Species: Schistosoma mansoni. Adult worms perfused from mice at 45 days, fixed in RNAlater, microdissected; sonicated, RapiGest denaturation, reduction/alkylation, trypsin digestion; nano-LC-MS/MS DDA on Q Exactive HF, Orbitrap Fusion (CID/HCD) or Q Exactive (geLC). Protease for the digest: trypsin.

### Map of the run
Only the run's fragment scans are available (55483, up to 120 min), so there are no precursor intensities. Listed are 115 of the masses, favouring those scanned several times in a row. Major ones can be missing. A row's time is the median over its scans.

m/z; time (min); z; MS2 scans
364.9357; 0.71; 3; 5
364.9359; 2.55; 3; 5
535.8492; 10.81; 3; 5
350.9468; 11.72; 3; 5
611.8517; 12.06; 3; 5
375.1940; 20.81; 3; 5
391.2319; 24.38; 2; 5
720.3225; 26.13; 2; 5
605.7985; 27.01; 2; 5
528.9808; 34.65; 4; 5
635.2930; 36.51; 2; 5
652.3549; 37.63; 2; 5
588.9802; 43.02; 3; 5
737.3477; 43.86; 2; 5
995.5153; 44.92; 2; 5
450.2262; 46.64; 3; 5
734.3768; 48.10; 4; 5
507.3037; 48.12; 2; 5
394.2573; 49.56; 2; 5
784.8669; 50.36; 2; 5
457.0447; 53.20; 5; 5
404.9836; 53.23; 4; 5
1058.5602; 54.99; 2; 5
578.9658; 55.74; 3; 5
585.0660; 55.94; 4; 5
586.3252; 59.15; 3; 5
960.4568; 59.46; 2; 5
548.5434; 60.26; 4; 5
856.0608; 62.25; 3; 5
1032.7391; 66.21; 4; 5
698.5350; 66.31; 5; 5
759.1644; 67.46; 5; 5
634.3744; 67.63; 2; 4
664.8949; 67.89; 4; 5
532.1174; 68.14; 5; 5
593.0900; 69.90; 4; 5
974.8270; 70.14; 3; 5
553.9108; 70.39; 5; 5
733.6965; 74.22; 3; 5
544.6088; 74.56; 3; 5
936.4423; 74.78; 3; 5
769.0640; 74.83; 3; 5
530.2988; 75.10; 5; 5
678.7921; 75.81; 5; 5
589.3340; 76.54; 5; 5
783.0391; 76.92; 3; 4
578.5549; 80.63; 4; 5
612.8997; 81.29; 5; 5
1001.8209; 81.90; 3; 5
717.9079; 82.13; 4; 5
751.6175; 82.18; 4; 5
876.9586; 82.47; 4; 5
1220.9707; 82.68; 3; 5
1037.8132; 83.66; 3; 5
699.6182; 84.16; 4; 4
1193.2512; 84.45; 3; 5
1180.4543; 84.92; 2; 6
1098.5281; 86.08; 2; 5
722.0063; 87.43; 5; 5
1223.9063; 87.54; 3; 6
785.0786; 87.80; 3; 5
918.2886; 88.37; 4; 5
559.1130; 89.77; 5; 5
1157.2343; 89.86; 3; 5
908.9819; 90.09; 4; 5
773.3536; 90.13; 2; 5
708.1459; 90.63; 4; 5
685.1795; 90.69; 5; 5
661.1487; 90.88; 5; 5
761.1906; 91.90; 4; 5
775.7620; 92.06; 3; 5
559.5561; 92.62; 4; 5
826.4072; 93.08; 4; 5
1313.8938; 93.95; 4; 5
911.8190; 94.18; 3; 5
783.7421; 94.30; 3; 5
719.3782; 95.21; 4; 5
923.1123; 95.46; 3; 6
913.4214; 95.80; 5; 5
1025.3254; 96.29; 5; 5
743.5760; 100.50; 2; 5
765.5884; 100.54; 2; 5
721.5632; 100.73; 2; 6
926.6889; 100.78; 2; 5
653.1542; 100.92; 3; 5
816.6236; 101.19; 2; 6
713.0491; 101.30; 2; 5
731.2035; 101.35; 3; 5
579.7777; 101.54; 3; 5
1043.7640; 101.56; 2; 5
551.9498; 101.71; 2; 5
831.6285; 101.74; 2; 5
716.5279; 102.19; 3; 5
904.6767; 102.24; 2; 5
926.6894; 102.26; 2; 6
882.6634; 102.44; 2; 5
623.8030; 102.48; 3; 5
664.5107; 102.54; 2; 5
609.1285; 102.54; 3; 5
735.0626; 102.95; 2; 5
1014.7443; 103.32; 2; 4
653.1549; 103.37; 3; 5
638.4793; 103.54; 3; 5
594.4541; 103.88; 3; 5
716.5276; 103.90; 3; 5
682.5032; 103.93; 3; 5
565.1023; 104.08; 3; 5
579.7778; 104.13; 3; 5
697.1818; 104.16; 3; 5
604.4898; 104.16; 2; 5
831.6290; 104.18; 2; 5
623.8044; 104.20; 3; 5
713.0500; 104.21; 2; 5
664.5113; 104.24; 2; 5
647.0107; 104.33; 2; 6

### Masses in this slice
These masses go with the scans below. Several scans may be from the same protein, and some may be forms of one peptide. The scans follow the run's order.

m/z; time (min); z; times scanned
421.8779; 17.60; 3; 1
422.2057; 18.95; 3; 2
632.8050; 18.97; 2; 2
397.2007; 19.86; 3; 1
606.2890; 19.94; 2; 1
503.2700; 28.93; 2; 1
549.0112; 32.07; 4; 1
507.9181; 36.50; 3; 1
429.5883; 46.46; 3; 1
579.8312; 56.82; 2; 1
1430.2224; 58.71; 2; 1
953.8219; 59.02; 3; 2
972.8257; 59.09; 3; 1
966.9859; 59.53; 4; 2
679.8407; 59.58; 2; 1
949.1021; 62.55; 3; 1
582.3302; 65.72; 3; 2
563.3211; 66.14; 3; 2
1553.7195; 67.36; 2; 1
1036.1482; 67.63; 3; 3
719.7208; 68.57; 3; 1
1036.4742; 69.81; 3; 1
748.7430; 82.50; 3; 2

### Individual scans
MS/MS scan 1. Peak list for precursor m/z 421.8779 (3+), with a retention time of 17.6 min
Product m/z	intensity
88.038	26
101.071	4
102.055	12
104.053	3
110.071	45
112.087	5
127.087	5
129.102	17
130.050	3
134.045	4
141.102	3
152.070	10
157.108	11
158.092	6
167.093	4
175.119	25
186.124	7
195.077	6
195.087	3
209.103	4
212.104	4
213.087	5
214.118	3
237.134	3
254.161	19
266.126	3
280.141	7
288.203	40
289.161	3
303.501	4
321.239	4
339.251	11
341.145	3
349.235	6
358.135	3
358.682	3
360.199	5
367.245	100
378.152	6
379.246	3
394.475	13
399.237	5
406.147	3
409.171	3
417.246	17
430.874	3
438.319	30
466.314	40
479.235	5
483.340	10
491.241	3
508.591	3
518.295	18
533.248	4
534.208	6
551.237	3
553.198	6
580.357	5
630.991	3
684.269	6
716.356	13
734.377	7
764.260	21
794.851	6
Fragment annotation: 134.045 -> y1 +D; 684.269 -> y7; 254.161 -> b2 +RP; 367.245 -> b3 +L; 466.314 -> b4 +V; 580.357 -> b5 +N; 358.135 -> y3-H2O; 553.198 -> y5-NH3; 237.134 -> b2-NH3; 349.235 -> b3-H2O; 175.119 -> b3-H2O++; 339.251 -> a3; 438.319 -> a4; 167.093 -> internal-GH-CO; 186.124 -> internal-VN-CO; 195.087 -> internal-GH; 214.118 -> internal-VN; 266.126 -> internal-HQ; 88.038 -> imm(D); 101.071 -> imm(Q); 110.071 -> imm(H); 112.087 -> imm(R-NH3)
Possible identities:
1. RPLVNGGGHQND (0.90)

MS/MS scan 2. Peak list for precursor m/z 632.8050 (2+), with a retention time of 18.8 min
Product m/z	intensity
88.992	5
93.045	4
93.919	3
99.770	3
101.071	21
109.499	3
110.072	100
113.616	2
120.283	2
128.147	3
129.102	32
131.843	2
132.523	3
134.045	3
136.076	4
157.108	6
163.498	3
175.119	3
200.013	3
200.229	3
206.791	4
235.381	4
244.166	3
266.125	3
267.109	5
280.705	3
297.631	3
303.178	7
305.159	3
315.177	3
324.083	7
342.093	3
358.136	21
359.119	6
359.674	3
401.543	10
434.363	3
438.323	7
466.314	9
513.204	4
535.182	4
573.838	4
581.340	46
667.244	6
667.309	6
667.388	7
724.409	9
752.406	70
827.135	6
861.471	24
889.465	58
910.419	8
Relative to scan 1, the neutral mass is about 0.98 Da heavier. The peaks in common include that scan's b4 and y1. Shifted by that mass: scan 1's b5 to 581.340.
Fragment annotation: 134.045 -> y1 +D; 513.204 -> y4 +HQN; 466.314 -> b4; 581.340 -> b5 +N[Deamidated]; 752.406 -> b8 +GGG; 889.465 -> b9 +H; 358.136 -> y3-H2O; 359.119 -> y3-NH3; 667.244 -> y7-NH3; 438.323 -> a4; 724.409 -> a8; 861.471 -> a9; 266.125 -> internal-HQ; 101.071 -> imm(Q); 110.072 -> imm(H)
Possible identities:
1. RPLVN[Deamidated]GGGHQND (0.65)

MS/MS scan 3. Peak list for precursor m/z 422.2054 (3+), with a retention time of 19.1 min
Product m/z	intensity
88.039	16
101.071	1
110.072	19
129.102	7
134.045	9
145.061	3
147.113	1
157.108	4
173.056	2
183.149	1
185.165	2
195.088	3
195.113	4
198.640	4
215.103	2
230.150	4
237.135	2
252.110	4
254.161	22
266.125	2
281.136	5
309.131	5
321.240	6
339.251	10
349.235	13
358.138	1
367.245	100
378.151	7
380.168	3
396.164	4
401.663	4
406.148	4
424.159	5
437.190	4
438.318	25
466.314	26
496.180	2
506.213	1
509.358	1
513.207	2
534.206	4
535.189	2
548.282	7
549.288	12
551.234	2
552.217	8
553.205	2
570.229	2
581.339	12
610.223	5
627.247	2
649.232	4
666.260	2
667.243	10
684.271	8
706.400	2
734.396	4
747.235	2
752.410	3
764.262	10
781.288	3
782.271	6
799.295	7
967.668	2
Against scan 1, the neutral mass is about 0.98 Da heavier. The peaks in common include that scan's b2, b3, b4, y1 and y7. Shifted by that mass: that scan's b5 to 581.339.
Fragment annotation: 134.045 -> y1 +D; 513.207 -> y4 +HQN; 570.229 -> y5 +G; 627.247 -> y6 +G; 684.271 -> y7 +G; 799.295 -> y8 +N[Deamidated]; 254.161 -> b2 +RP; 367.245 -> b3 +L; 466.314 -> b4 +V; 581.339 -> b5 +N[Deamidated]; 752.410 -> b8 +GGG; 358.138 -> y3-H2O; 496.180 -> y4-NH3; 552.217 -> y5-H2O; 553.205 -> y5-NH3; 610.223 -> y6-NH3; 666.260 -> y7-H2O; 667.243 -> y7-NH3; 781.288 -> y8-H2O; 782.271 -> y8-NH3; 237.135 -> b2-NH3; 349.235 -> b3-H2O; 734.396 -> b8-H2O; 339.251 -> a3; 438.318 -> a4; 145.061 -> internal-N[Deamidated]G-CO; 173.056 -> internal-N[Deamidated]G; 195.088 -> internal-GH; 215.103 -> internal-VN[Deamidated]; 252.110 -> internal-GGH; 266.125 -> internal-HQ; 309.131 -> internal-GGGH; 380.168 -> internal-HQN; 437.190 -> internal-GHQN; 88.039 -> imm(D); 101.071 -> imm(Q); 110.072 -> imm(H)
Possible identities:
1. RPLVN[Deamidated]GGGHQND (0.99)

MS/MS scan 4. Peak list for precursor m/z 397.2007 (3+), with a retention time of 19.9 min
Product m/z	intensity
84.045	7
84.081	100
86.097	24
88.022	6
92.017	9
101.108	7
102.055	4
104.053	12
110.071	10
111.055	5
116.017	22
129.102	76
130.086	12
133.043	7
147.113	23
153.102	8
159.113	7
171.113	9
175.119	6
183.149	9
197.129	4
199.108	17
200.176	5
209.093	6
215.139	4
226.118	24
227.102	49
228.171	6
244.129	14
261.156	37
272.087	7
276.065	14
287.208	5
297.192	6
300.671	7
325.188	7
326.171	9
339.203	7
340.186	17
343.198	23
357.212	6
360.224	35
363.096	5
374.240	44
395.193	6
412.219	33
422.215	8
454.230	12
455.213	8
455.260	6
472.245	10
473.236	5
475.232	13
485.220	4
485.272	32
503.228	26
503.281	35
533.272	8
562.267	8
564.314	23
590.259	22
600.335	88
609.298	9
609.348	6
Fragment annotation: 147.113 -> y1 +K; 261.156 -> y2 +N; 374.240 -> y3 +L; 503.281 -> y4 +E; 600.335 -> y5 +P; 300.671 -> y5++; 228.171 -> b2 +KV; 343.198 -> b3 +D; 503.228 -> b4 +C[Carbamidomethyl]; 590.259 -> b5 +S; 129.102 -> y1-H2O; 130.086 -> y1-NH3; 244.129 -> y2-NH3; 357.212 -> y3-NH3; 485.272 -> y4-H2O; 325.188 -> b3-H2O; 326.171 -> b3-NH3; 485.220 -> b4-H2O; 101.108 -> a1; 200.176 -> a2; 475.232 -> a4; 562.267 -> a5; 340.186 -> internal-PEL; 363.096 -> internal-DC[Carbamidomethyl]S; 454.230 -> internal-PELN; 84.045 -> imm(E-H2O); 84.081 -> imm(K-NH3); 86.097 -> imm(L/I); 102.055 -> imm(E); 133.043 -> imm(C(cam))
Possible identities:
1. KVDC[Carbamidomethyl]SPELNK (0.99)

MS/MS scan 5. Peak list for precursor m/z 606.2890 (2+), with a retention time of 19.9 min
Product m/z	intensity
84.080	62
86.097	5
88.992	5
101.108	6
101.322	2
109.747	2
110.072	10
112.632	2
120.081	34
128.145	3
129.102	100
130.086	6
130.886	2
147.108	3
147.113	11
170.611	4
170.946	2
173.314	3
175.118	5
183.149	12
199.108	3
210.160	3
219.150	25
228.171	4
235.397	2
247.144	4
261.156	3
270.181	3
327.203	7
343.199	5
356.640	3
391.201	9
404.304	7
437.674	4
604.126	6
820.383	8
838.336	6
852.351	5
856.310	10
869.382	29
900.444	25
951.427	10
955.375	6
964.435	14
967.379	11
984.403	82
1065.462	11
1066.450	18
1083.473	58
Compared with scan 4, the neutral mass is about 21.98 Da heavier. The peaks in common include scan 4's b2, b3, y1 and y2.
Fragment annotation: 147.113 -> y1 +K; 261.156 -> y2 +N; 869.382 -> y7; 984.403 -> y8 +D; 1083.473 -> y9 +V; 228.171 -> b2 +KV; 343.199 -> b3 +D; 838.336 -> b7; 951.427 -> b8 +L; 1065.462 -> b9 +N; 129.102 -> y1-H2O; 130.086 -> y1-NH3; 852.351 -> y7-NH3; 967.379 -> y8-NH3; 1066.450 -> y9-NH3; 210.160 -> b2-H2O; 101.108 -> a1; 84.080 -> imm(K-NH3); 86.097 -> imm(L/I)
Possible identities:
1. KVDC[Carbamidomethyl]SPELNK plus a sodium ion in place of a proton (+21.982 Da), site not determined (0.90)

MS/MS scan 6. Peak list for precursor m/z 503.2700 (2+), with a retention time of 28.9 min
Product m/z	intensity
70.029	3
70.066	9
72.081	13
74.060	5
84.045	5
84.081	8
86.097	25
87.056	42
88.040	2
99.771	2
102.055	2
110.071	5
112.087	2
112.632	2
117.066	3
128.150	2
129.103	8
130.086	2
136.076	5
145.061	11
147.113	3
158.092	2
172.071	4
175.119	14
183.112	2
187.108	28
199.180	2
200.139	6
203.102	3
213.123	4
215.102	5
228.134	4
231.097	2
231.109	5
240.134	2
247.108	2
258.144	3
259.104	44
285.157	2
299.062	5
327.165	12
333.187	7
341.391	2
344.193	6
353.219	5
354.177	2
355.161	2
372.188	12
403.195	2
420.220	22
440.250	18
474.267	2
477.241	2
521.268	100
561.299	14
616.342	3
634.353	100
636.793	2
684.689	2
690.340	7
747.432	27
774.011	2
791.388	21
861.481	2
Fragment annotation: 175.119 -> y1 +R; 333.187 -> y3 +GT; 420.220 -> y4 +S; 521.268 -> y5 +T; 634.353 -> y6 +L; 747.432 -> y7 +L; 861.481 -> y8 +N; 145.061 -> b2 +SG; 259.104 -> b3 +N; 372.188 -> b4 +L; 158.092 -> y1-NH3; 403.195 -> y4-NH3; 616.342 -> y6-H2O; 354.177 -> b4-H2O; 355.161 -> b4-NH3; 117.066 -> a2; 231.109 -> a3; 344.193 -> a4; 172.071 -> internal-GN; 200.139 -> internal-NL-CO; 228.134 -> internal-NL; 285.157 -> internal-GNL; 74.060 -> imm(T); 86.097 -> imm(L/I); 87.056 -> imm(N); 112.087 -> imm(R-NH3)
Possible identities:
1. SGNLLTSGTR (0.99)

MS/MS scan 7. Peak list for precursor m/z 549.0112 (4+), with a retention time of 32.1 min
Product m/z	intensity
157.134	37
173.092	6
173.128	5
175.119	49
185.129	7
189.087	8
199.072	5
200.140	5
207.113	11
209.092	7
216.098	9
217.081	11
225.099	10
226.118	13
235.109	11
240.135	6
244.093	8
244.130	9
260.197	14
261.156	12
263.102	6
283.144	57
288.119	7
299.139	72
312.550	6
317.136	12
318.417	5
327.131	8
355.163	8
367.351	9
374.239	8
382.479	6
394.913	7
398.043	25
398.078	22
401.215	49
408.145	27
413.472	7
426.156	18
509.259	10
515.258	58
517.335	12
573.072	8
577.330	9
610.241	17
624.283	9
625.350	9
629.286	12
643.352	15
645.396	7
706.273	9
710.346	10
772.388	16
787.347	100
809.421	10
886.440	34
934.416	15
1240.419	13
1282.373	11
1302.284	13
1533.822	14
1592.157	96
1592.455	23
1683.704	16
Fragment annotation: 175.119 -> y1 +R; 401.215 -> y3 +PE; 515.258 -> y4 +N; 643.352 -> y5 +K; 772.388 -> y6 +E; 886.440 -> y7 +N; 327.131 -> b2 +YY; 299.139 -> a2
Possible identities:
1. YYALSHNTDELNEKNPER (0.90)
Probable second peptide in the scan: HC[Carbamidomethyl]QPSFDQQSAVIK (3+), giving 260.197 -> y2; 426.156 -> b3; 517.335 -> y5; 610.241 -> b5; 645.396 -> y6

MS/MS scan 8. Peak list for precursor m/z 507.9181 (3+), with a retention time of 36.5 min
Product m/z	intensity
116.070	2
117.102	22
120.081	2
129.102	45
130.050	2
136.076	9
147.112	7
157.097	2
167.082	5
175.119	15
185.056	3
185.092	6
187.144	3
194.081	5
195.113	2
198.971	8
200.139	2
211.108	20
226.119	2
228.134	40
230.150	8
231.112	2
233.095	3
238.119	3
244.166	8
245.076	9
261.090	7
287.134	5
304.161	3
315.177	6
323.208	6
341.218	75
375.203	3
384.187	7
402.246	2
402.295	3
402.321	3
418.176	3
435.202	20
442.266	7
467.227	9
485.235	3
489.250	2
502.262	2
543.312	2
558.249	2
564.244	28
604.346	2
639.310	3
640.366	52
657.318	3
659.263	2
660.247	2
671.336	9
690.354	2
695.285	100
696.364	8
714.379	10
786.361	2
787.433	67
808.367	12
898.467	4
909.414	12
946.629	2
Fragment annotation: 175.119 -> y1 +R; 304.161 -> y2 +E; 435.202 -> y3 +M; 564.244 -> y4 +E; 695.285 -> y5 +M; 808.367 -> y6 +I; 909.414 -> y7 +T; 230.150 -> b2 +TK; 714.379 -> b7; 287.134 -> y2-NH3; 418.176 -> y3-NH3; 696.364 -> b7-H2O; 384.187 -> internal-PSAQ; 485.235 -> internal-PSAQT
Possible identities:
1. TKPSAQTIMEMER (0.99)

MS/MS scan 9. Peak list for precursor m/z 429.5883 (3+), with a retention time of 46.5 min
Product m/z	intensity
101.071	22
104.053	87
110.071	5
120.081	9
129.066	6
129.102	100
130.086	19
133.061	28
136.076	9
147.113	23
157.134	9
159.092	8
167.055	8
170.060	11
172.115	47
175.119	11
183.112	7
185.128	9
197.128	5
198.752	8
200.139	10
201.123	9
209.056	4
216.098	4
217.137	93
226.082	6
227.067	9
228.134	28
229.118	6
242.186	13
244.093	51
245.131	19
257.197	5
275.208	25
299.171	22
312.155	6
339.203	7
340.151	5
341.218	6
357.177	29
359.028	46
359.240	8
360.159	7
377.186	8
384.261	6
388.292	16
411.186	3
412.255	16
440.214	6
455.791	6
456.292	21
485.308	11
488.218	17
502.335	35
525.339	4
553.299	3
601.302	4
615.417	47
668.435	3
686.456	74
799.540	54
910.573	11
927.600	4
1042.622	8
Fragment annotation: 147.113 -> y1 +K; 275.208 -> y2 +K; 388.292 -> y3 +L; 502.335 -> y4 +N; 615.417 -> y5 +L; 686.456 -> y6 +A; 799.540 -> y7 +L; 927.600 -> y8 +Q; 1042.622 -> y9 +D; 245.131 -> b2 +ML; 360.159 -> b3 +D; 488.218 -> b4 +Q; 601.302 -> b5 +L; 129.102 -> y1-H2O; 130.086 -> y1-NH3; 257.197 -> y2-H2O; 485.308 -> y4-NH3; 910.573 -> y8-NH3; 455.791 -> y8-NH3++; 217.137 -> a2; 157.134 -> internal-LA-CO; 185.128 -> internal-LA; 200.139 -> internal-LN-CO; 201.123 -> internal-LD-CO; 216.098 -> internal-DQ-CO; 228.134 -> internal-LN; 229.118 -> internal-LD; 242.186 -> internal-LK; 244.093 -> internal-DQ; 299.171 -> internal-ALN; 341.218 -> internal-LNL; 357.177 -> internal-LDQ; 412.255 -> internal-LALN; 101.071 -> imm(Q); 104.053 -> imm(M)
Possible identities:
1. MLDQLALNLKK (0.99)

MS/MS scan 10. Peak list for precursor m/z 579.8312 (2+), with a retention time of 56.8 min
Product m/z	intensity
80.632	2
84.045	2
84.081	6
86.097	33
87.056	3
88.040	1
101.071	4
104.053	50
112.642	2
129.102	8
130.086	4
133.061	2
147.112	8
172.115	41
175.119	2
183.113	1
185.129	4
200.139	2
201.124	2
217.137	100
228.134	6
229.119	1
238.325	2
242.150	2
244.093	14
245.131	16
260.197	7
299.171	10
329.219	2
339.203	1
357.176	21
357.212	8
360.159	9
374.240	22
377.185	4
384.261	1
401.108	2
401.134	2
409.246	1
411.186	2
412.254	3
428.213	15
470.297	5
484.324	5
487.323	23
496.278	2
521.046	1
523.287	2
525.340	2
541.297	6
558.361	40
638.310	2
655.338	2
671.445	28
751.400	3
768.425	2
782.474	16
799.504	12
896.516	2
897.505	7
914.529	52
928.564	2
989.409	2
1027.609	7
Relative to scan 9, this peptide measures about 128.10 Da lighter. The peaks in common include scan 9's b2, b3 and y1. Moved by the same mass: that scan's y3 to 260.197 (y2 here), y4 to 374.240 (y3 here), y5 to 487.323 (y4 here), y6 to 558.361 (y5 here), y7 to 671.445 (y6 here).
Fragment annotation: 147.112 -> y1 +K; 260.197 -> y2 +L; 374.240 -> y3 +N; 487.323 -> y4 +L; 558.361 -> y5 +A; 671.445 -> y6 +L; 799.504 -> y7 +Q; 914.529 -> y8 +D; 1027.609 -> y9 +L; 245.131 -> b2 +ML; 360.159 -> b3 +D; 129.102 -> y1-H2O; 130.086 -> y1-NH3; 357.212 -> y3-NH3; 470.297 -> y4-NH3; 782.474 -> y7-NH3; 896.516 -> y8-H2O; 897.505 -> y8-NH3; 217.137 -> a2; 185.129 -> internal-LA; 200.139 -> internal-LN-CO; 201.124 -> internal-LD-CO; 228.134 -> internal-LN; 229.119 -> internal-LD; 242.150 -> internal-QL; 244.093 -> internal-DQ; 299.171 -> internal-ALN; 357.176 -> internal-LDQ; 412.254 -> internal-LALN; 428.213 -> internal-DQLA; 84.045 -> imm(Q-NH3); 84.081 -> imm(K-NH3); 86.097 -> imm(L/I); 87.056 -> imm(N); 88.040 -> imm(D); 101.071 -> imm(Q); 104.053 -> imm(M)
Possible identities:
1. MLDQLALNLK (0.99)

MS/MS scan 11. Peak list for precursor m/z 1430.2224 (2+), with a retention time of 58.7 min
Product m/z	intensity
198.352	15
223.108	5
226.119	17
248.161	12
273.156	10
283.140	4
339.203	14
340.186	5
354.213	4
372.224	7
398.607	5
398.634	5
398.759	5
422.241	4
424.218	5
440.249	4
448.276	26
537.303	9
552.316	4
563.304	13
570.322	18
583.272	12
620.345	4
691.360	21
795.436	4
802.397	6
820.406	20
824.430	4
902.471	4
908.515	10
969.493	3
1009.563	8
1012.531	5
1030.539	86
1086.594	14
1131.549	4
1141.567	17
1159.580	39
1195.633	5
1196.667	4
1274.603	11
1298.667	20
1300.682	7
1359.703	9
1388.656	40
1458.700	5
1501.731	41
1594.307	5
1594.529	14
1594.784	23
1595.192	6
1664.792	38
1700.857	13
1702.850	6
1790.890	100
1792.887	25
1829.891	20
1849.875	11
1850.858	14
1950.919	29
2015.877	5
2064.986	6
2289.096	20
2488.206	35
Fragment annotation: 248.161 -> y2 +TK; 448.276 -> y4 +SI; 563.304 -> y5 +D; 691.360 -> y6 +Q; 820.406 -> y7 +E; 1030.539 -> y9 +PI; 1159.580 -> y10 +E; 1274.603 -> y11 +D; 1388.656 -> y12 +N; 1501.731 -> y13 +L; 1664.792 -> y14 +Y; 1850.858 -> y15 +W; 2064.986 -> y17 +LT; 2488.206 -> y21; 372.224 -> b4; 570.322 -> b6 +PT; 795.436 -> b8 +PQ; 908.515 -> b9 +L; 1009.563 -> b10 +T; 1195.633 -> b11 +W; 1700.857 -> b15; 1829.891 -> b16 +E; 802.397 -> y7-H2O; 1012.531 -> y9-H2O; 1141.567 -> y10-H2O; 226.119 -> b3-H2O; 354.213 -> b4-H2O; 552.316 -> b6-H2O; 273.156 -> internal-SGK; 339.203 -> internal-PQL; 340.186 -> internal-EPI; 424.218 -> internal-PTPQ; 440.249 -> internal-TPQL; 537.303 -> internal-PTPQL; 583.272 -> internal-PIEQD
Possible identities:
1. VSGKPTPQLTWYLNDEPIEQDSITK (0.99)

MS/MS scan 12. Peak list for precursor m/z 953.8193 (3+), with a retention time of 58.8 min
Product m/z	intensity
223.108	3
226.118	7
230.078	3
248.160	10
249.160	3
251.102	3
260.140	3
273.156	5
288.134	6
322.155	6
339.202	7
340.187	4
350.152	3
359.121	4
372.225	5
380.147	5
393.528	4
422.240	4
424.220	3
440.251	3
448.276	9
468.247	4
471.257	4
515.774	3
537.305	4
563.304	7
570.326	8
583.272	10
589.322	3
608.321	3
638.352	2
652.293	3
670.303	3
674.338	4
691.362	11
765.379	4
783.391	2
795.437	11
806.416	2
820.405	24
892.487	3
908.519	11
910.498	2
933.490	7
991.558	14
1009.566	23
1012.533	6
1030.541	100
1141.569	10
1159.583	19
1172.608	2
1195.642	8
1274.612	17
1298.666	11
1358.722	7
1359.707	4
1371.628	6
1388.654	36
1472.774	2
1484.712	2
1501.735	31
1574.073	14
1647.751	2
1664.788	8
The same neutral mass as scan 11, in a different charge state and at about the same time. Shared peaks include scan 11's y6, y7, y9, y10, y11, y12, y13 and y14.
Fragment annotation: 248.160 -> y2 +TK; 448.276 -> y4 +SI; 563.304 -> y5 +D; 691.362 -> y6 +Q; 820.405 -> y7 +E; 933.490 -> y8 +I; 1030.541 -> y9 +P; 515.774 -> y9++; 1159.583 -> y10 +E; 1274.612 -> y11 +D; 1388.654 -> y12 +N; 1501.735 -> y13 +L; 1664.788 -> y14 +Y; 372.225 -> b4; 570.326 -> b6 +PT; 795.437 -> b8 +PQ; 908.519 -> b9 +L; 1009.566 -> b10 +T; 1195.642 -> b11 +W; 1358.722 -> b12 +Y; 674.338 -> y6-NH3; 1012.533 -> y9-H2O; 1141.569 -> y10-H2O; 1371.628 -> y12-NH3; 1484.712 -> y13-NH3; 226.118 -> b3-H2O; 991.558 -> b10-H2O; 589.322 -> b11-H2O++; 230.078 -> internal-ND; 260.140 -> internal-TW-CO; 273.156 -> internal-SGK; 288.134 -> internal-TW; 322.155 -> internal-WY-CO; 339.202 -> internal-PQL; 340.187 -> internal-EPI; 350.152 -> internal-WY; 359.121 -> internal-NDE; 424.220 -> internal-PTPQ; 440.251 -> internal-TPQL; 468.247 -> internal-PIEQ; 537.305 -> internal-PTPQL; 583.272 -> internal-PIEQD; 638.352 -> internal-PTPQLT; 670.303 -> internal-PIEQDS
Possible identities:
1. VSGKPTPQLTWYLNDEPIEQDSITK (0.99)

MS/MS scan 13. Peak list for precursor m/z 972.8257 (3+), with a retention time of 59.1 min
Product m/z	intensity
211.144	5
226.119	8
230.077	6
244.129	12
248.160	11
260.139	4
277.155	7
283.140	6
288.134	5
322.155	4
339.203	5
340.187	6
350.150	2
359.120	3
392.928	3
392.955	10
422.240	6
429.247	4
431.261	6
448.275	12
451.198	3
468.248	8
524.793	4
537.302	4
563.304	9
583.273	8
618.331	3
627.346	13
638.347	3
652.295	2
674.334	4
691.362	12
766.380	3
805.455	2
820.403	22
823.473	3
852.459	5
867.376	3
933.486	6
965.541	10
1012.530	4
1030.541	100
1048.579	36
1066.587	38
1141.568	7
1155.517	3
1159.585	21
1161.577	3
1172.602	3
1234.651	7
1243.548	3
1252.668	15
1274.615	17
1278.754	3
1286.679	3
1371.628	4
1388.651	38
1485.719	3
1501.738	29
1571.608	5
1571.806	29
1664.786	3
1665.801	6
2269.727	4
Compared with scan 12, the neutral mass is about 57.02 Da heavier. The peaks in common include that scan's y7, y8, y9, y10, y11, y12, y13 and y14. Moved by the same mass: that scan's b4 to 429.247, b6 to 627.346, b8 to 852.459, b9 to 965.541, b10 to 1066.587.
Fragment annotation: 248.160 -> y2 +TK; 448.275 -> y4 +SI; 563.304 -> y5 +D; 691.362 -> y6 +Q; 820.403 -> y7 +E; 933.486 -> y8 +I; 1030.541 -> y9 +P; 1159.585 -> y10 +E; 1274.615 -> y11 +D; 1388.651 -> y12 +N; 1501.738 -> y13 +L; 1664.786 -> y14 +Y; 244.129 -> b2 +[Carbamidomethyl]-VS; 429.247 -> b4 +GK; 627.346 -> b6 +PT; 852.459 -> b8 +PQ; 965.541 -> b9 +L; 1066.587 -> b10 +T; 1252.668 -> b11 +W; 674.334 -> y6-NH3; 1012.530 -> y9-H2O; 1141.568 -> y10-H2O; 1371.628 -> y12-NH3; 226.119 -> b2-H2O; 283.140 -> b3-H2O; 1048.579 -> b10-H2O; 524.793 -> b10-H2O++; 1234.651 -> b11-H2O; 211.144 -> internal-PI; 230.077 -> internal-ND; 260.139 -> internal-TW-CO; 277.155 -> internal-YL; 288.134 -> internal-TW; 322.155 -> internal-WY-CO; 339.203 -> internal-PQL; 340.187 -> internal-EPI; 350.150 -> internal-WY; 359.120 -> internal-NDE; 451.198 -> internal-TWY; 468.248 -> internal-PIEQ; 537.302 -> internal-PTPQL; 583.273 -> internal-PIEQD; 638.347 -> internal-PTPQLT; 1665.801 -> y14 isotope
Possible identities:
1. [Carbamidomethyl]-VSGKPTPQLTWYLNDEPIEQDSITK (0.70)

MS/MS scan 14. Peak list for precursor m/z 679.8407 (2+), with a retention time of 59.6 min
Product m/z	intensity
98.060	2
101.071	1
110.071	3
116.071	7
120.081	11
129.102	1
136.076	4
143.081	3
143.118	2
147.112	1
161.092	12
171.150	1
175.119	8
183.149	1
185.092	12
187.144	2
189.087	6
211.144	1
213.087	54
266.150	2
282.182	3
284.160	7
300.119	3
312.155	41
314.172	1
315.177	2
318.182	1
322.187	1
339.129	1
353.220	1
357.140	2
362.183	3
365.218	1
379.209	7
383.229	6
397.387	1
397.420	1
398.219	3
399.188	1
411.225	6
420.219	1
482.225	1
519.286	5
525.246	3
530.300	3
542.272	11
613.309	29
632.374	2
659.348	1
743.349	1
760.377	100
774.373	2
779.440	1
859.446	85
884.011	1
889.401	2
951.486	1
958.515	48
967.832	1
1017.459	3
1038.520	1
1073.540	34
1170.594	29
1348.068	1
Fragment annotation: 175.119 -> y1 +R; 322.187 -> y2 +F; 379.209 -> y3 +G; 542.272 -> y4 +Y; 613.309 -> y5 +A; 760.377 -> y6 +F; 859.446 -> y7 +V; 958.515 -> y8 +V; 1073.540 -> y9 +D; 1170.594 -> y10 +P; 189.087 -> b2 +TS; 362.183 -> y3-NH3; 525.246 -> y4-NH3; 743.349 -> y6-NH3; 482.225 -> b5-H2O; 161.092 -> a2; 185.092 -> internal-SP; 213.087 -> internal-PD; 300.119 -> internal-SPD; 312.155 -> internal-PDV; 314.172 -> internal-DVV; 318.182 -> internal-VFA; 399.188 -> internal-SPDV; 411.225 -> internal-PDVV; 120.081 -> imm(F); 136.076 -> imm(Y)
Possible identities:
1. TSPDVVFAYGFR (0.99)

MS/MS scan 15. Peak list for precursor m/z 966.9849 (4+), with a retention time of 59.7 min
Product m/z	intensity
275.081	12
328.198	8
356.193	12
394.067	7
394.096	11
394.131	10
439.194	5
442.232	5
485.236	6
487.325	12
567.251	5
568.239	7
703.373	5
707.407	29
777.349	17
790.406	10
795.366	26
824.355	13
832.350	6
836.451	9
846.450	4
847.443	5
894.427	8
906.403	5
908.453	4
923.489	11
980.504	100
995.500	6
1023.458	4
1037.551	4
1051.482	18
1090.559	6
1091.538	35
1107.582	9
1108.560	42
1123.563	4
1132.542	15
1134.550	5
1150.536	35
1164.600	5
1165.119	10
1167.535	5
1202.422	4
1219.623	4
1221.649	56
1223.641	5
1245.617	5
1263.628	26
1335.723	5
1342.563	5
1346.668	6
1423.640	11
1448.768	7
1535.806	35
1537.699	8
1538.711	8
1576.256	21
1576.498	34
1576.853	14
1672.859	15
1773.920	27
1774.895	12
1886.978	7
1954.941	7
Fragment annotation: 487.325 -> y4; 707.407 -> y6 +GY; 836.451 -> y7 +E; 923.489 -> y8 +S; 980.504 -> y9 +G; 1108.560 -> y10 +Q; 1221.649 -> y11 +L; 1448.768 -> y13 +NL; 1535.806 -> y14 +S; 1672.859 -> y15 +H; 1773.920 -> y16 +T; 1886.978 -> y17 +I; 1164.600 -> y22++; 356.193 -> b4; 485.236 -> b5 +E; 824.355 -> b8 +SN[Deamidated]H; 1051.482 -> b10 +VQ; 1150.536 -> b11 +V; 1263.628 -> b12 +L; 1423.640 -> b13 +C[Carbamidomethyl]; 1537.699 -> b14 +N; 1090.559 -> y10-H2O; 1091.538 -> y10-NH3; 1107.582 -> y21-NH3++; 906.403 -> b9-NH3; 1132.542 -> b11-H2O; 1245.617 -> b12-H2O; 328.198 -> a4; 275.081 -> internal-C[Carbamidomethyl]N; 439.194 -> internal-SN[Deamidated]HV; 442.232 -> internal-PSASV; 1538.711 -> b14 isotope
Possible identities:
1. AGQVESN[Deamidated]HVQVLC[Carbamidomethyl]NPSASVITHSNLLQGSEGYNLIK (0.90)

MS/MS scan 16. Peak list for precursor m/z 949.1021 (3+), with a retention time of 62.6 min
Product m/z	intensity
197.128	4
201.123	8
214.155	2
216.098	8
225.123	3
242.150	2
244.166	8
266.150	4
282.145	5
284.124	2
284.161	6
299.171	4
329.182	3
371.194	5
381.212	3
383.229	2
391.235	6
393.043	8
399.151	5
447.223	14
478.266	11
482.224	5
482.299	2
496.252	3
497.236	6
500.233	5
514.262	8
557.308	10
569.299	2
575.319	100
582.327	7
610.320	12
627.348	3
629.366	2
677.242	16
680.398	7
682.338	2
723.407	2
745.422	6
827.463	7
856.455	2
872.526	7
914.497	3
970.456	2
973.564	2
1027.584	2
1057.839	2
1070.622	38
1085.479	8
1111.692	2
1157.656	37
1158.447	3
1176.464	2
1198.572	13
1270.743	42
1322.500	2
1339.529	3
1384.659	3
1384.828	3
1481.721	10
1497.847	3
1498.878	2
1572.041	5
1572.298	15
Fragment annotation: 381.212 -> y3 +SFK; 478.266 -> y4 +P; 575.319 -> y5 +P; 745.422 -> y7 +GI; 242.150 -> b2 +QL; 371.194 -> b3 +E; 500.233 -> b4 +E; 1176.464 -> b10; 1339.529 -> b11 +Y; 557.308 -> y5-H2O; 856.455 -> y8-NH3; 225.123 -> b2-NH3; 482.224 -> b4-H2O; 1158.447 -> b10-H2O; 1322.500 -> b11-NH3; 214.155 -> a2; 282.145 -> internal-PPS; 284.124 -> internal-EPG; 299.171 -> internal-QGI; 329.182 -> internal-TVQ; 399.151 -> internal-PGED; 677.242 -> internal-PGEDYD
Possible identities:
1. QLEEPGEDYDYMTNSTVQGIPPSFK (0.90)

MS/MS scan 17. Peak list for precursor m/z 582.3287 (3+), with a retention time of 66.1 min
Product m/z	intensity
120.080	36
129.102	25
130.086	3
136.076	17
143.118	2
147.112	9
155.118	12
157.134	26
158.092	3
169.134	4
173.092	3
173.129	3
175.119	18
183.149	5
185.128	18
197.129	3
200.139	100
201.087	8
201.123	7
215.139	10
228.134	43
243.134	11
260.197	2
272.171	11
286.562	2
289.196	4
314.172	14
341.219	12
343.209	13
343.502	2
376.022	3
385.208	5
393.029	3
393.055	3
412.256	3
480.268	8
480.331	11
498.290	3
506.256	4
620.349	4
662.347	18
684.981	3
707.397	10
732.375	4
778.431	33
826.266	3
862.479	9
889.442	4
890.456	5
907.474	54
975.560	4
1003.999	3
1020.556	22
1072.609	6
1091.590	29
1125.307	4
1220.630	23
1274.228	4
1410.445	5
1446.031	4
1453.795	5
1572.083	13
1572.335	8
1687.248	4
Fragment annotation: 175.119 -> y1 +R; 272.171 -> y2 +P; 343.209 -> y3 +A; 480.268 -> y4 +H; 707.397 -> y6 +NL; 778.431 -> y7 +A; 907.474 -> y8 +E; 1020.556 -> y9 +I; 1091.590 -> y10 +A; 1220.630 -> y11 +E; 228.134 -> b2 +[Carbamidomethyl]-GL; 341.219 -> b3 +L; 412.256 -> b4 +A; 158.092 -> y1-NH3; 890.456 -> y8-NH3; 200.139 -> a2; 157.134 -> internal-LA-CO; 173.092 -> internal-EA-CO; 185.128 -> internal-LA; 201.087 -> internal-EA; 215.139 -> internal-IE-CO; 243.134 -> internal-IE; 314.172 -> internal-AIE; 385.208 -> internal-AIEA
Possible identities:
1. [Carbamidomethyl]-GLLAIEAIEANLHAPR (0.70)

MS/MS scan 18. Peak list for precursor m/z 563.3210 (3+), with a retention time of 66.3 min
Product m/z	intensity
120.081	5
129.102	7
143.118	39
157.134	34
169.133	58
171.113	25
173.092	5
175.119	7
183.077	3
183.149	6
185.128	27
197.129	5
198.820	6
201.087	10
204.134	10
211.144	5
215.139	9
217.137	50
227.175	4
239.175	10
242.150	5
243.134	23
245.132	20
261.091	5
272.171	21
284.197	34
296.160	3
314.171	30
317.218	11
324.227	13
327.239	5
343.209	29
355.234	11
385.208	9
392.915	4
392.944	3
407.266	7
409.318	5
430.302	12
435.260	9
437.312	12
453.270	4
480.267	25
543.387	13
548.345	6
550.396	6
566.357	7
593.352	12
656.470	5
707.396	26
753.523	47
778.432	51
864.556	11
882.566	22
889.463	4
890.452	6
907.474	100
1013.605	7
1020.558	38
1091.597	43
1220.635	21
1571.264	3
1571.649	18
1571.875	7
Fragment annotation: 175.119 -> y1 +R; 272.171 -> y2 +P; 343.209 -> y3 +A; 480.267 -> y4 +H; 593.352 -> y5 +L; 707.396 -> y6 +N; 778.432 -> y7 +A; 907.474 -> y8 +E; 1020.558 -> y9 +I; 1091.597 -> y10 +A; 1220.635 -> y11 +E; 171.113 -> b2 +GL; 284.197 -> b3 +L; 355.234 -> b4 +A; 889.463 -> y8-H2O; 890.452 -> y8-NH3; 143.118 -> a2; 327.239 -> a4; 157.134 -> internal-LA-CO; 173.092 -> internal-EA-CO; 183.077 -> internal-EA-H2O; 185.128 -> internal-LA; 201.087 -> internal-EA; 215.139 -> internal-IE-CO; 227.175 -> internal-LL; 243.134 -> internal-IE; 296.160 -> internal-AIE-H2O; 314.171 -> internal-AIE; 385.208 -> internal-AIEA
Possible identities:
1. GLLAIEAIEANLHAPR (0.99)
Probable second peptide in the scan: LMEPILLLGK (2+), giving 204.134 -> y2; 245.132 -> b2; 317.218 -> y3; 430.302 -> y4; 543.387 -> y5; 656.470 -> y6; 753.523 -> y7; 882.566 -> y8; 1013.605 -> y9

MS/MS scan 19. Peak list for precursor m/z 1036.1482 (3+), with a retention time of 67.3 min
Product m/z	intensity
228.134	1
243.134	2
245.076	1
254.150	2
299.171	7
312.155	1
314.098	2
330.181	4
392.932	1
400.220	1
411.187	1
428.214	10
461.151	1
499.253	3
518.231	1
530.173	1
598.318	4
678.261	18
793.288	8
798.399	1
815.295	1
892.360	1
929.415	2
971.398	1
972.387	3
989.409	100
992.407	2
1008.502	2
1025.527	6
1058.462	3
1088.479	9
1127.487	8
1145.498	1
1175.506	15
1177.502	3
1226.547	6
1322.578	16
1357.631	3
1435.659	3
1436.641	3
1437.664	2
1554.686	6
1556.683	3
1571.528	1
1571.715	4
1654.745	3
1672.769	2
Fragment annotation: 518.231 -> y5; 678.261 -> y6 +C[Carbamidomethyl]; 793.288 -> y7 +D; 892.360 -> y8 +V; 989.409 -> y9 +P; 1088.479 -> y10 +V; 1175.506 -> y11 +S; 1322.578 -> y12 +F; 1435.659 -> y13 +I; 299.171 -> b3 +ANL; 428.214 -> b4 +E; 798.399 -> b8; 1025.527 -> b10 +QV; 971.398 -> y9-H2O; 972.387 -> y9-NH3; 411.187 -> b4-NH3; 1008.502 -> b10-NH3; 1554.686 -> b15-H2O; 1654.745 -> b16-NH3; 400.220 -> a4; 228.134 -> internal-NL; 243.134 -> internal-LE; 245.076 -> internal-ED; 312.155 -> internal-PVD; 461.151 -> internal-SEDE; 499.253 -> internal-PSSVQ; 598.318 -> internal-PSSVQV
Possible identities:
1. ANLEPSSVQVSEDESVIFSVPVDC[Carbamidomethyl]GNGDR (0.90)

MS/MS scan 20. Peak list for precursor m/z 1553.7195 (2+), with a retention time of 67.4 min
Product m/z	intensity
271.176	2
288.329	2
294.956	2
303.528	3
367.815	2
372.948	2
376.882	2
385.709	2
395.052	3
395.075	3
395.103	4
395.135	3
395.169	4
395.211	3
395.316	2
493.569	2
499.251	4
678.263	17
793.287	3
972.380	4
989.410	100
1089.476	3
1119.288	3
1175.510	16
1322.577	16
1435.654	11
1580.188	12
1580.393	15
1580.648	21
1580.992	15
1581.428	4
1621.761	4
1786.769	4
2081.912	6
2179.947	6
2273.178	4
The same neutral mass as scan 19, in a different charge state and at about the same time. Recurring here: scan 19's y6, y7, y9, y11, y12 and y13.
Fragment annotation: 678.263 -> y6; 793.287 -> y7 +D; 989.410 -> y9 +PV; 1175.510 -> y11 +SV; 1322.577 -> y12 +F; 1435.654 -> y13 +I; 1621.761 -> y15 +SV; 2081.912 -> y19; 972.380 -> y9-NH3; 271.176 -> a3; 499.251 -> internal-PSSVQ
Possible identities:
1. ANLEPSSVQVSEDESVIFSVPVDC[Carbamidomethyl]GNGDR (0.90)

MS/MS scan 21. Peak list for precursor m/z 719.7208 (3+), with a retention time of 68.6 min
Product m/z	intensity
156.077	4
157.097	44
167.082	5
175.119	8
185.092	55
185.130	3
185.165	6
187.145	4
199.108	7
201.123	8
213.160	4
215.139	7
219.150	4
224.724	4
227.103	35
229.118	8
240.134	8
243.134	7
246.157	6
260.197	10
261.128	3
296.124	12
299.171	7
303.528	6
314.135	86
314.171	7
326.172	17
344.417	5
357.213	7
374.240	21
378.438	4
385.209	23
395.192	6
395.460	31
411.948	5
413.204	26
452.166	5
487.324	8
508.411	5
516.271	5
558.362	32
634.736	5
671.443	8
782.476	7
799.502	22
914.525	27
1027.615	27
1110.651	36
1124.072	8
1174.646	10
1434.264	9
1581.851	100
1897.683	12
Relative to scan 10, this peptide measures about 998.49 Da heavier. The peaks in common include that scan's y2, y3, y4, y5, y6, y7, y8 and y9.
Fragment annotation: 260.197 -> y2 +LK; 374.240 -> y3 +N; 487.324 -> y4 +L; 558.362 -> y5 +A; 671.443 -> y6 +L; 799.502 -> y7 +Q; 914.525 -> y8 +D; 1027.615 -> y9 +L; 1174.646 -> y10 +M[Oxidation]; 185.092 -> b2 +SP; 314.135 -> b3 +E; 413.204 -> b4 +V; 357.213 -> y3-NH3; 782.476 -> y7-NH3; 1110.651 -> y10-CH4SO; 167.082 -> b2-H2O; 296.124 -> b3-H2O; 395.192 -> b4-H2O; 157.097 -> a2; 385.209 -> a4; 185.130 -> internal-LA; 185.165 -> internal-VI-CO; 199.108 -> internal-PE-CO; 201.123 -> internal-EV-CO; 213.160 -> internal-VI; 215.139 -> internal-IE-CO; 227.103 -> internal-PE; 229.118 -> internal-EV; 243.134 -> internal-IE; 261.128 -> internal-M[Oxidation]L; 299.171 -> internal-ALN; 314.171 -> internal-IEA; 326.172 -> internal-PEV
Possible identities:
1. SPEVIEAEKM[Oxidation]LDQLALNLK (0.99)

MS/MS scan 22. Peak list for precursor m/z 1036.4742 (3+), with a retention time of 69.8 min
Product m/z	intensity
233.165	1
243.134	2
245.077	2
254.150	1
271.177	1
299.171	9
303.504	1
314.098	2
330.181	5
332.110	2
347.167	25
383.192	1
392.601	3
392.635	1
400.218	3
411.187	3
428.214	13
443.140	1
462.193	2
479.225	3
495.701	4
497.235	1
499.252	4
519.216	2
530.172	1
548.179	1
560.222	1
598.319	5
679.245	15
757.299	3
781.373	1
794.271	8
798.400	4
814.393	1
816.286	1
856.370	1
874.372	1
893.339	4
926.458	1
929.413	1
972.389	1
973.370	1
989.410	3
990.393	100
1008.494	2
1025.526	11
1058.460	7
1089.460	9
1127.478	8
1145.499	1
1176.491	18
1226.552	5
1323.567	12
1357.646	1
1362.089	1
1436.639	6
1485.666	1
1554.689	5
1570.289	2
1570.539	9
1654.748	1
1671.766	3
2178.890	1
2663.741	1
Compared with scan 20, this peptide measures about 0.98 Da heavier. Shifted by that mass: that scan's y6 to 679.245, y7 to 794.271, y9 to 990.393, y11 to 1176.491, y12 to 1323.567.
Fragment annotation: 347.167 -> y3 +GDR; 462.193 -> y4 +N[Deamidated]; 519.216 -> y5 +G; 679.245 -> y6 +C[Carbamidomethyl]; 794.271 -> y7 +D; 893.339 -> y8 +V; 990.393 -> y9 +P; 495.701 -> y9++; 1089.460 -> y10 +V; 1176.491 -> y11 +S; 1323.567 -> y12 +F; 1436.639 -> y13 +I; 299.171 -> b3 +ANL; 428.214 -> b4 +E; 798.400 -> b8; 926.458 -> b9 +Q; 1025.526 -> b10 +V; 1485.666 -> b14; 1671.766 -> b16 +SV; 972.389 -> y9-H2O; 973.370 -> y9-NH3; 411.187 -> b4-NH3; 781.373 -> b8-NH3; 1008.494 -> b10-NH3; 1554.689 -> b15-H2O; 1654.748 -> b16-NH3; 271.177 -> a3; 400.218 -> a4; 243.134 -> internal-LE; 245.077 -> internal-ED; 314.098 -> internal-SED-H2O; 332.110 -> internal-SED; 499.252 -> internal-PSSVQ; 598.319 -> internal-PSSVQV
Possible identities:
1. ANLEPSSVQVSEDESVIFSVPVDC[Carbamidomethyl]GN[Deamidated]GDR (0.98)

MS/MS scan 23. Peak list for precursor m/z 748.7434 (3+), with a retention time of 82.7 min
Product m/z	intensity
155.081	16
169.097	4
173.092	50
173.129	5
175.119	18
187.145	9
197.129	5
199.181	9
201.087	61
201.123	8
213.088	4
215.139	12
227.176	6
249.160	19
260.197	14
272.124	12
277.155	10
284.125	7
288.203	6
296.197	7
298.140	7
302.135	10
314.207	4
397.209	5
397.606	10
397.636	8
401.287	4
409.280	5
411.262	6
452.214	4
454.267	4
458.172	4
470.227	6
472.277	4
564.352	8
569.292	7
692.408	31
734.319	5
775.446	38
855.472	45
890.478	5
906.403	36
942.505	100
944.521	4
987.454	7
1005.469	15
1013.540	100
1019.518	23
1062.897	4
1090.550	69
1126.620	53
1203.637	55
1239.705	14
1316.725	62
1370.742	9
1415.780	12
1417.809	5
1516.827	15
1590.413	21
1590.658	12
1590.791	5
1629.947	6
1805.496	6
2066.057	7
Fragment annotation: 260.197 -> y2 +LK; 472.277 -> y4 +PD; 775.446 -> y6 +FR; 890.478 -> y7 +D; 1019.518 -> y8 +E; 1090.550 -> y9 +A; 1203.637 -> y10 +L; 1316.725 -> y11 +L; 1415.780 -> y12 +V; 1516.827 -> y13 +T; 201.087 -> b2 +AE; 272.124 -> b3 +A; 454.267 -> y4-H2O; 173.092 -> a2; 284.125 -> internal-AET-H2O; 296.197 -> internal-LTV-H2O; 302.135 -> internal-AET; 314.207 -> internal-LTV
Possible identities:
1. AEAETILTVLLAEDFRPDLK (0.99)

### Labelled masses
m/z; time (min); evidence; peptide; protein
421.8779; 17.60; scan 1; RPLVNGGGHQND; Putative titin (G4V6G9)
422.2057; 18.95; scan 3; RPLVN[Deamidated]GGGHQND; Putative titin (G4V6G9)
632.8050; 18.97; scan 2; RPLVN[Deamidated]GGGHQND (uncertain); Putative titin (G4V6G9), if the peptide is right
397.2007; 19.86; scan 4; KVDC[Carbamidomethyl]SPELNK; Putative titin (G4V6G9)
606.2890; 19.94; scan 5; KVDC[Carbamidomethyl]SPELNK with a sodium ion in place of a proton (+21.982 Da); the site is not settled; Putative titin (G4V6G9)
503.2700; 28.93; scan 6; SGNLLTSGTR; Putative titin (G4V6G9)
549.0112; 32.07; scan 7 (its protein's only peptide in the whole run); YYALSHNTDELNEKNPER; Beta-1,4-galactosyltransferase (A0A3Q0KP76) (rests on one peptide)
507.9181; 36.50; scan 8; TKPSAQTIMEMER; Putative titin (G4V6G9)
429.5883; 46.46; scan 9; MLDQLALNLKK; Putative titin (G4V6G9)
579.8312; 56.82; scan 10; MLDQLALNLK; Putative titin (G4V6G9)
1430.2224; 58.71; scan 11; VSGKPTPQLTWYLNDEPIEQDSITK; Putative titin (G4V6G9)
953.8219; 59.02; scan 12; VSGKPTPQLTWYLNDEPIEQDSITK; Putative titin (G4V6G9)
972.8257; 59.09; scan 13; [Carbamidomethyl]-VSGKPTPQLTWYLNDEPIEQDSITK (uncertain); Putative titin (G4V6G9), if the peptide is right
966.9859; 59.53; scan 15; AGQVESN[Deamidated]HVQVLC[Carbamidomethyl]NPSASVITHSNLLQGSEGYNLIK; Putative titin (G4V6G9)
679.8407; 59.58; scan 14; TSPDVVFAYGFR; 40S ribosomal protein S24 (G4VLN8)
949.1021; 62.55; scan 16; QLEEPGEDYDYMTNSTVQGIPPSFK; Putative titin (G4V6G9)
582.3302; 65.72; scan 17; [Carbamidomethyl]-GLLAIEAIEANLHAPR (uncertain); Putative titin (G4V6G9), if the peptide is right
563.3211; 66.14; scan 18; GLLAIEAIEANLHAPR; Putative titin (G4V6G9)
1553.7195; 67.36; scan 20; ANLEPSSVQVSEDESVIFSVPVDC[Carbamidomethyl]GNGDR; Putative titin (G4V6G9)
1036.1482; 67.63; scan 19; ANLEPSSVQVSEDESVIFSVPVDC[Carbamidomethyl]GNGDR; Putative titin (G4V6G9)
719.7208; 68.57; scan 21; SPEVIEAEKM[Oxidation]LDQLALNLK; Putative titin (G4V6G9)
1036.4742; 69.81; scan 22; ANLEPSSVQVSEDESVIFSVPVDC[Carbamidomethyl]GN[Deamidated]GDR; Putative titin (G4V6G9)
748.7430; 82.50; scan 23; AEAETILTVLLAEDFRPDLK; Putative titin (G4V6G9)

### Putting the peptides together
- Scans 1, 3, 4, 5, 6, 8, 9, 10, 11, 12, 15, 16, 18, 19, 20, 21, 22 and 23: 13 peptides of Putative titin (G4V6G9). These scans cover residues 268-321, 402-417, 469-478, 511-546, 594-618, 653-672, 688-697, 702-714, 725-744 and 749-760 of its 760 residues. Scans 2, 13 and 17 may belong here too.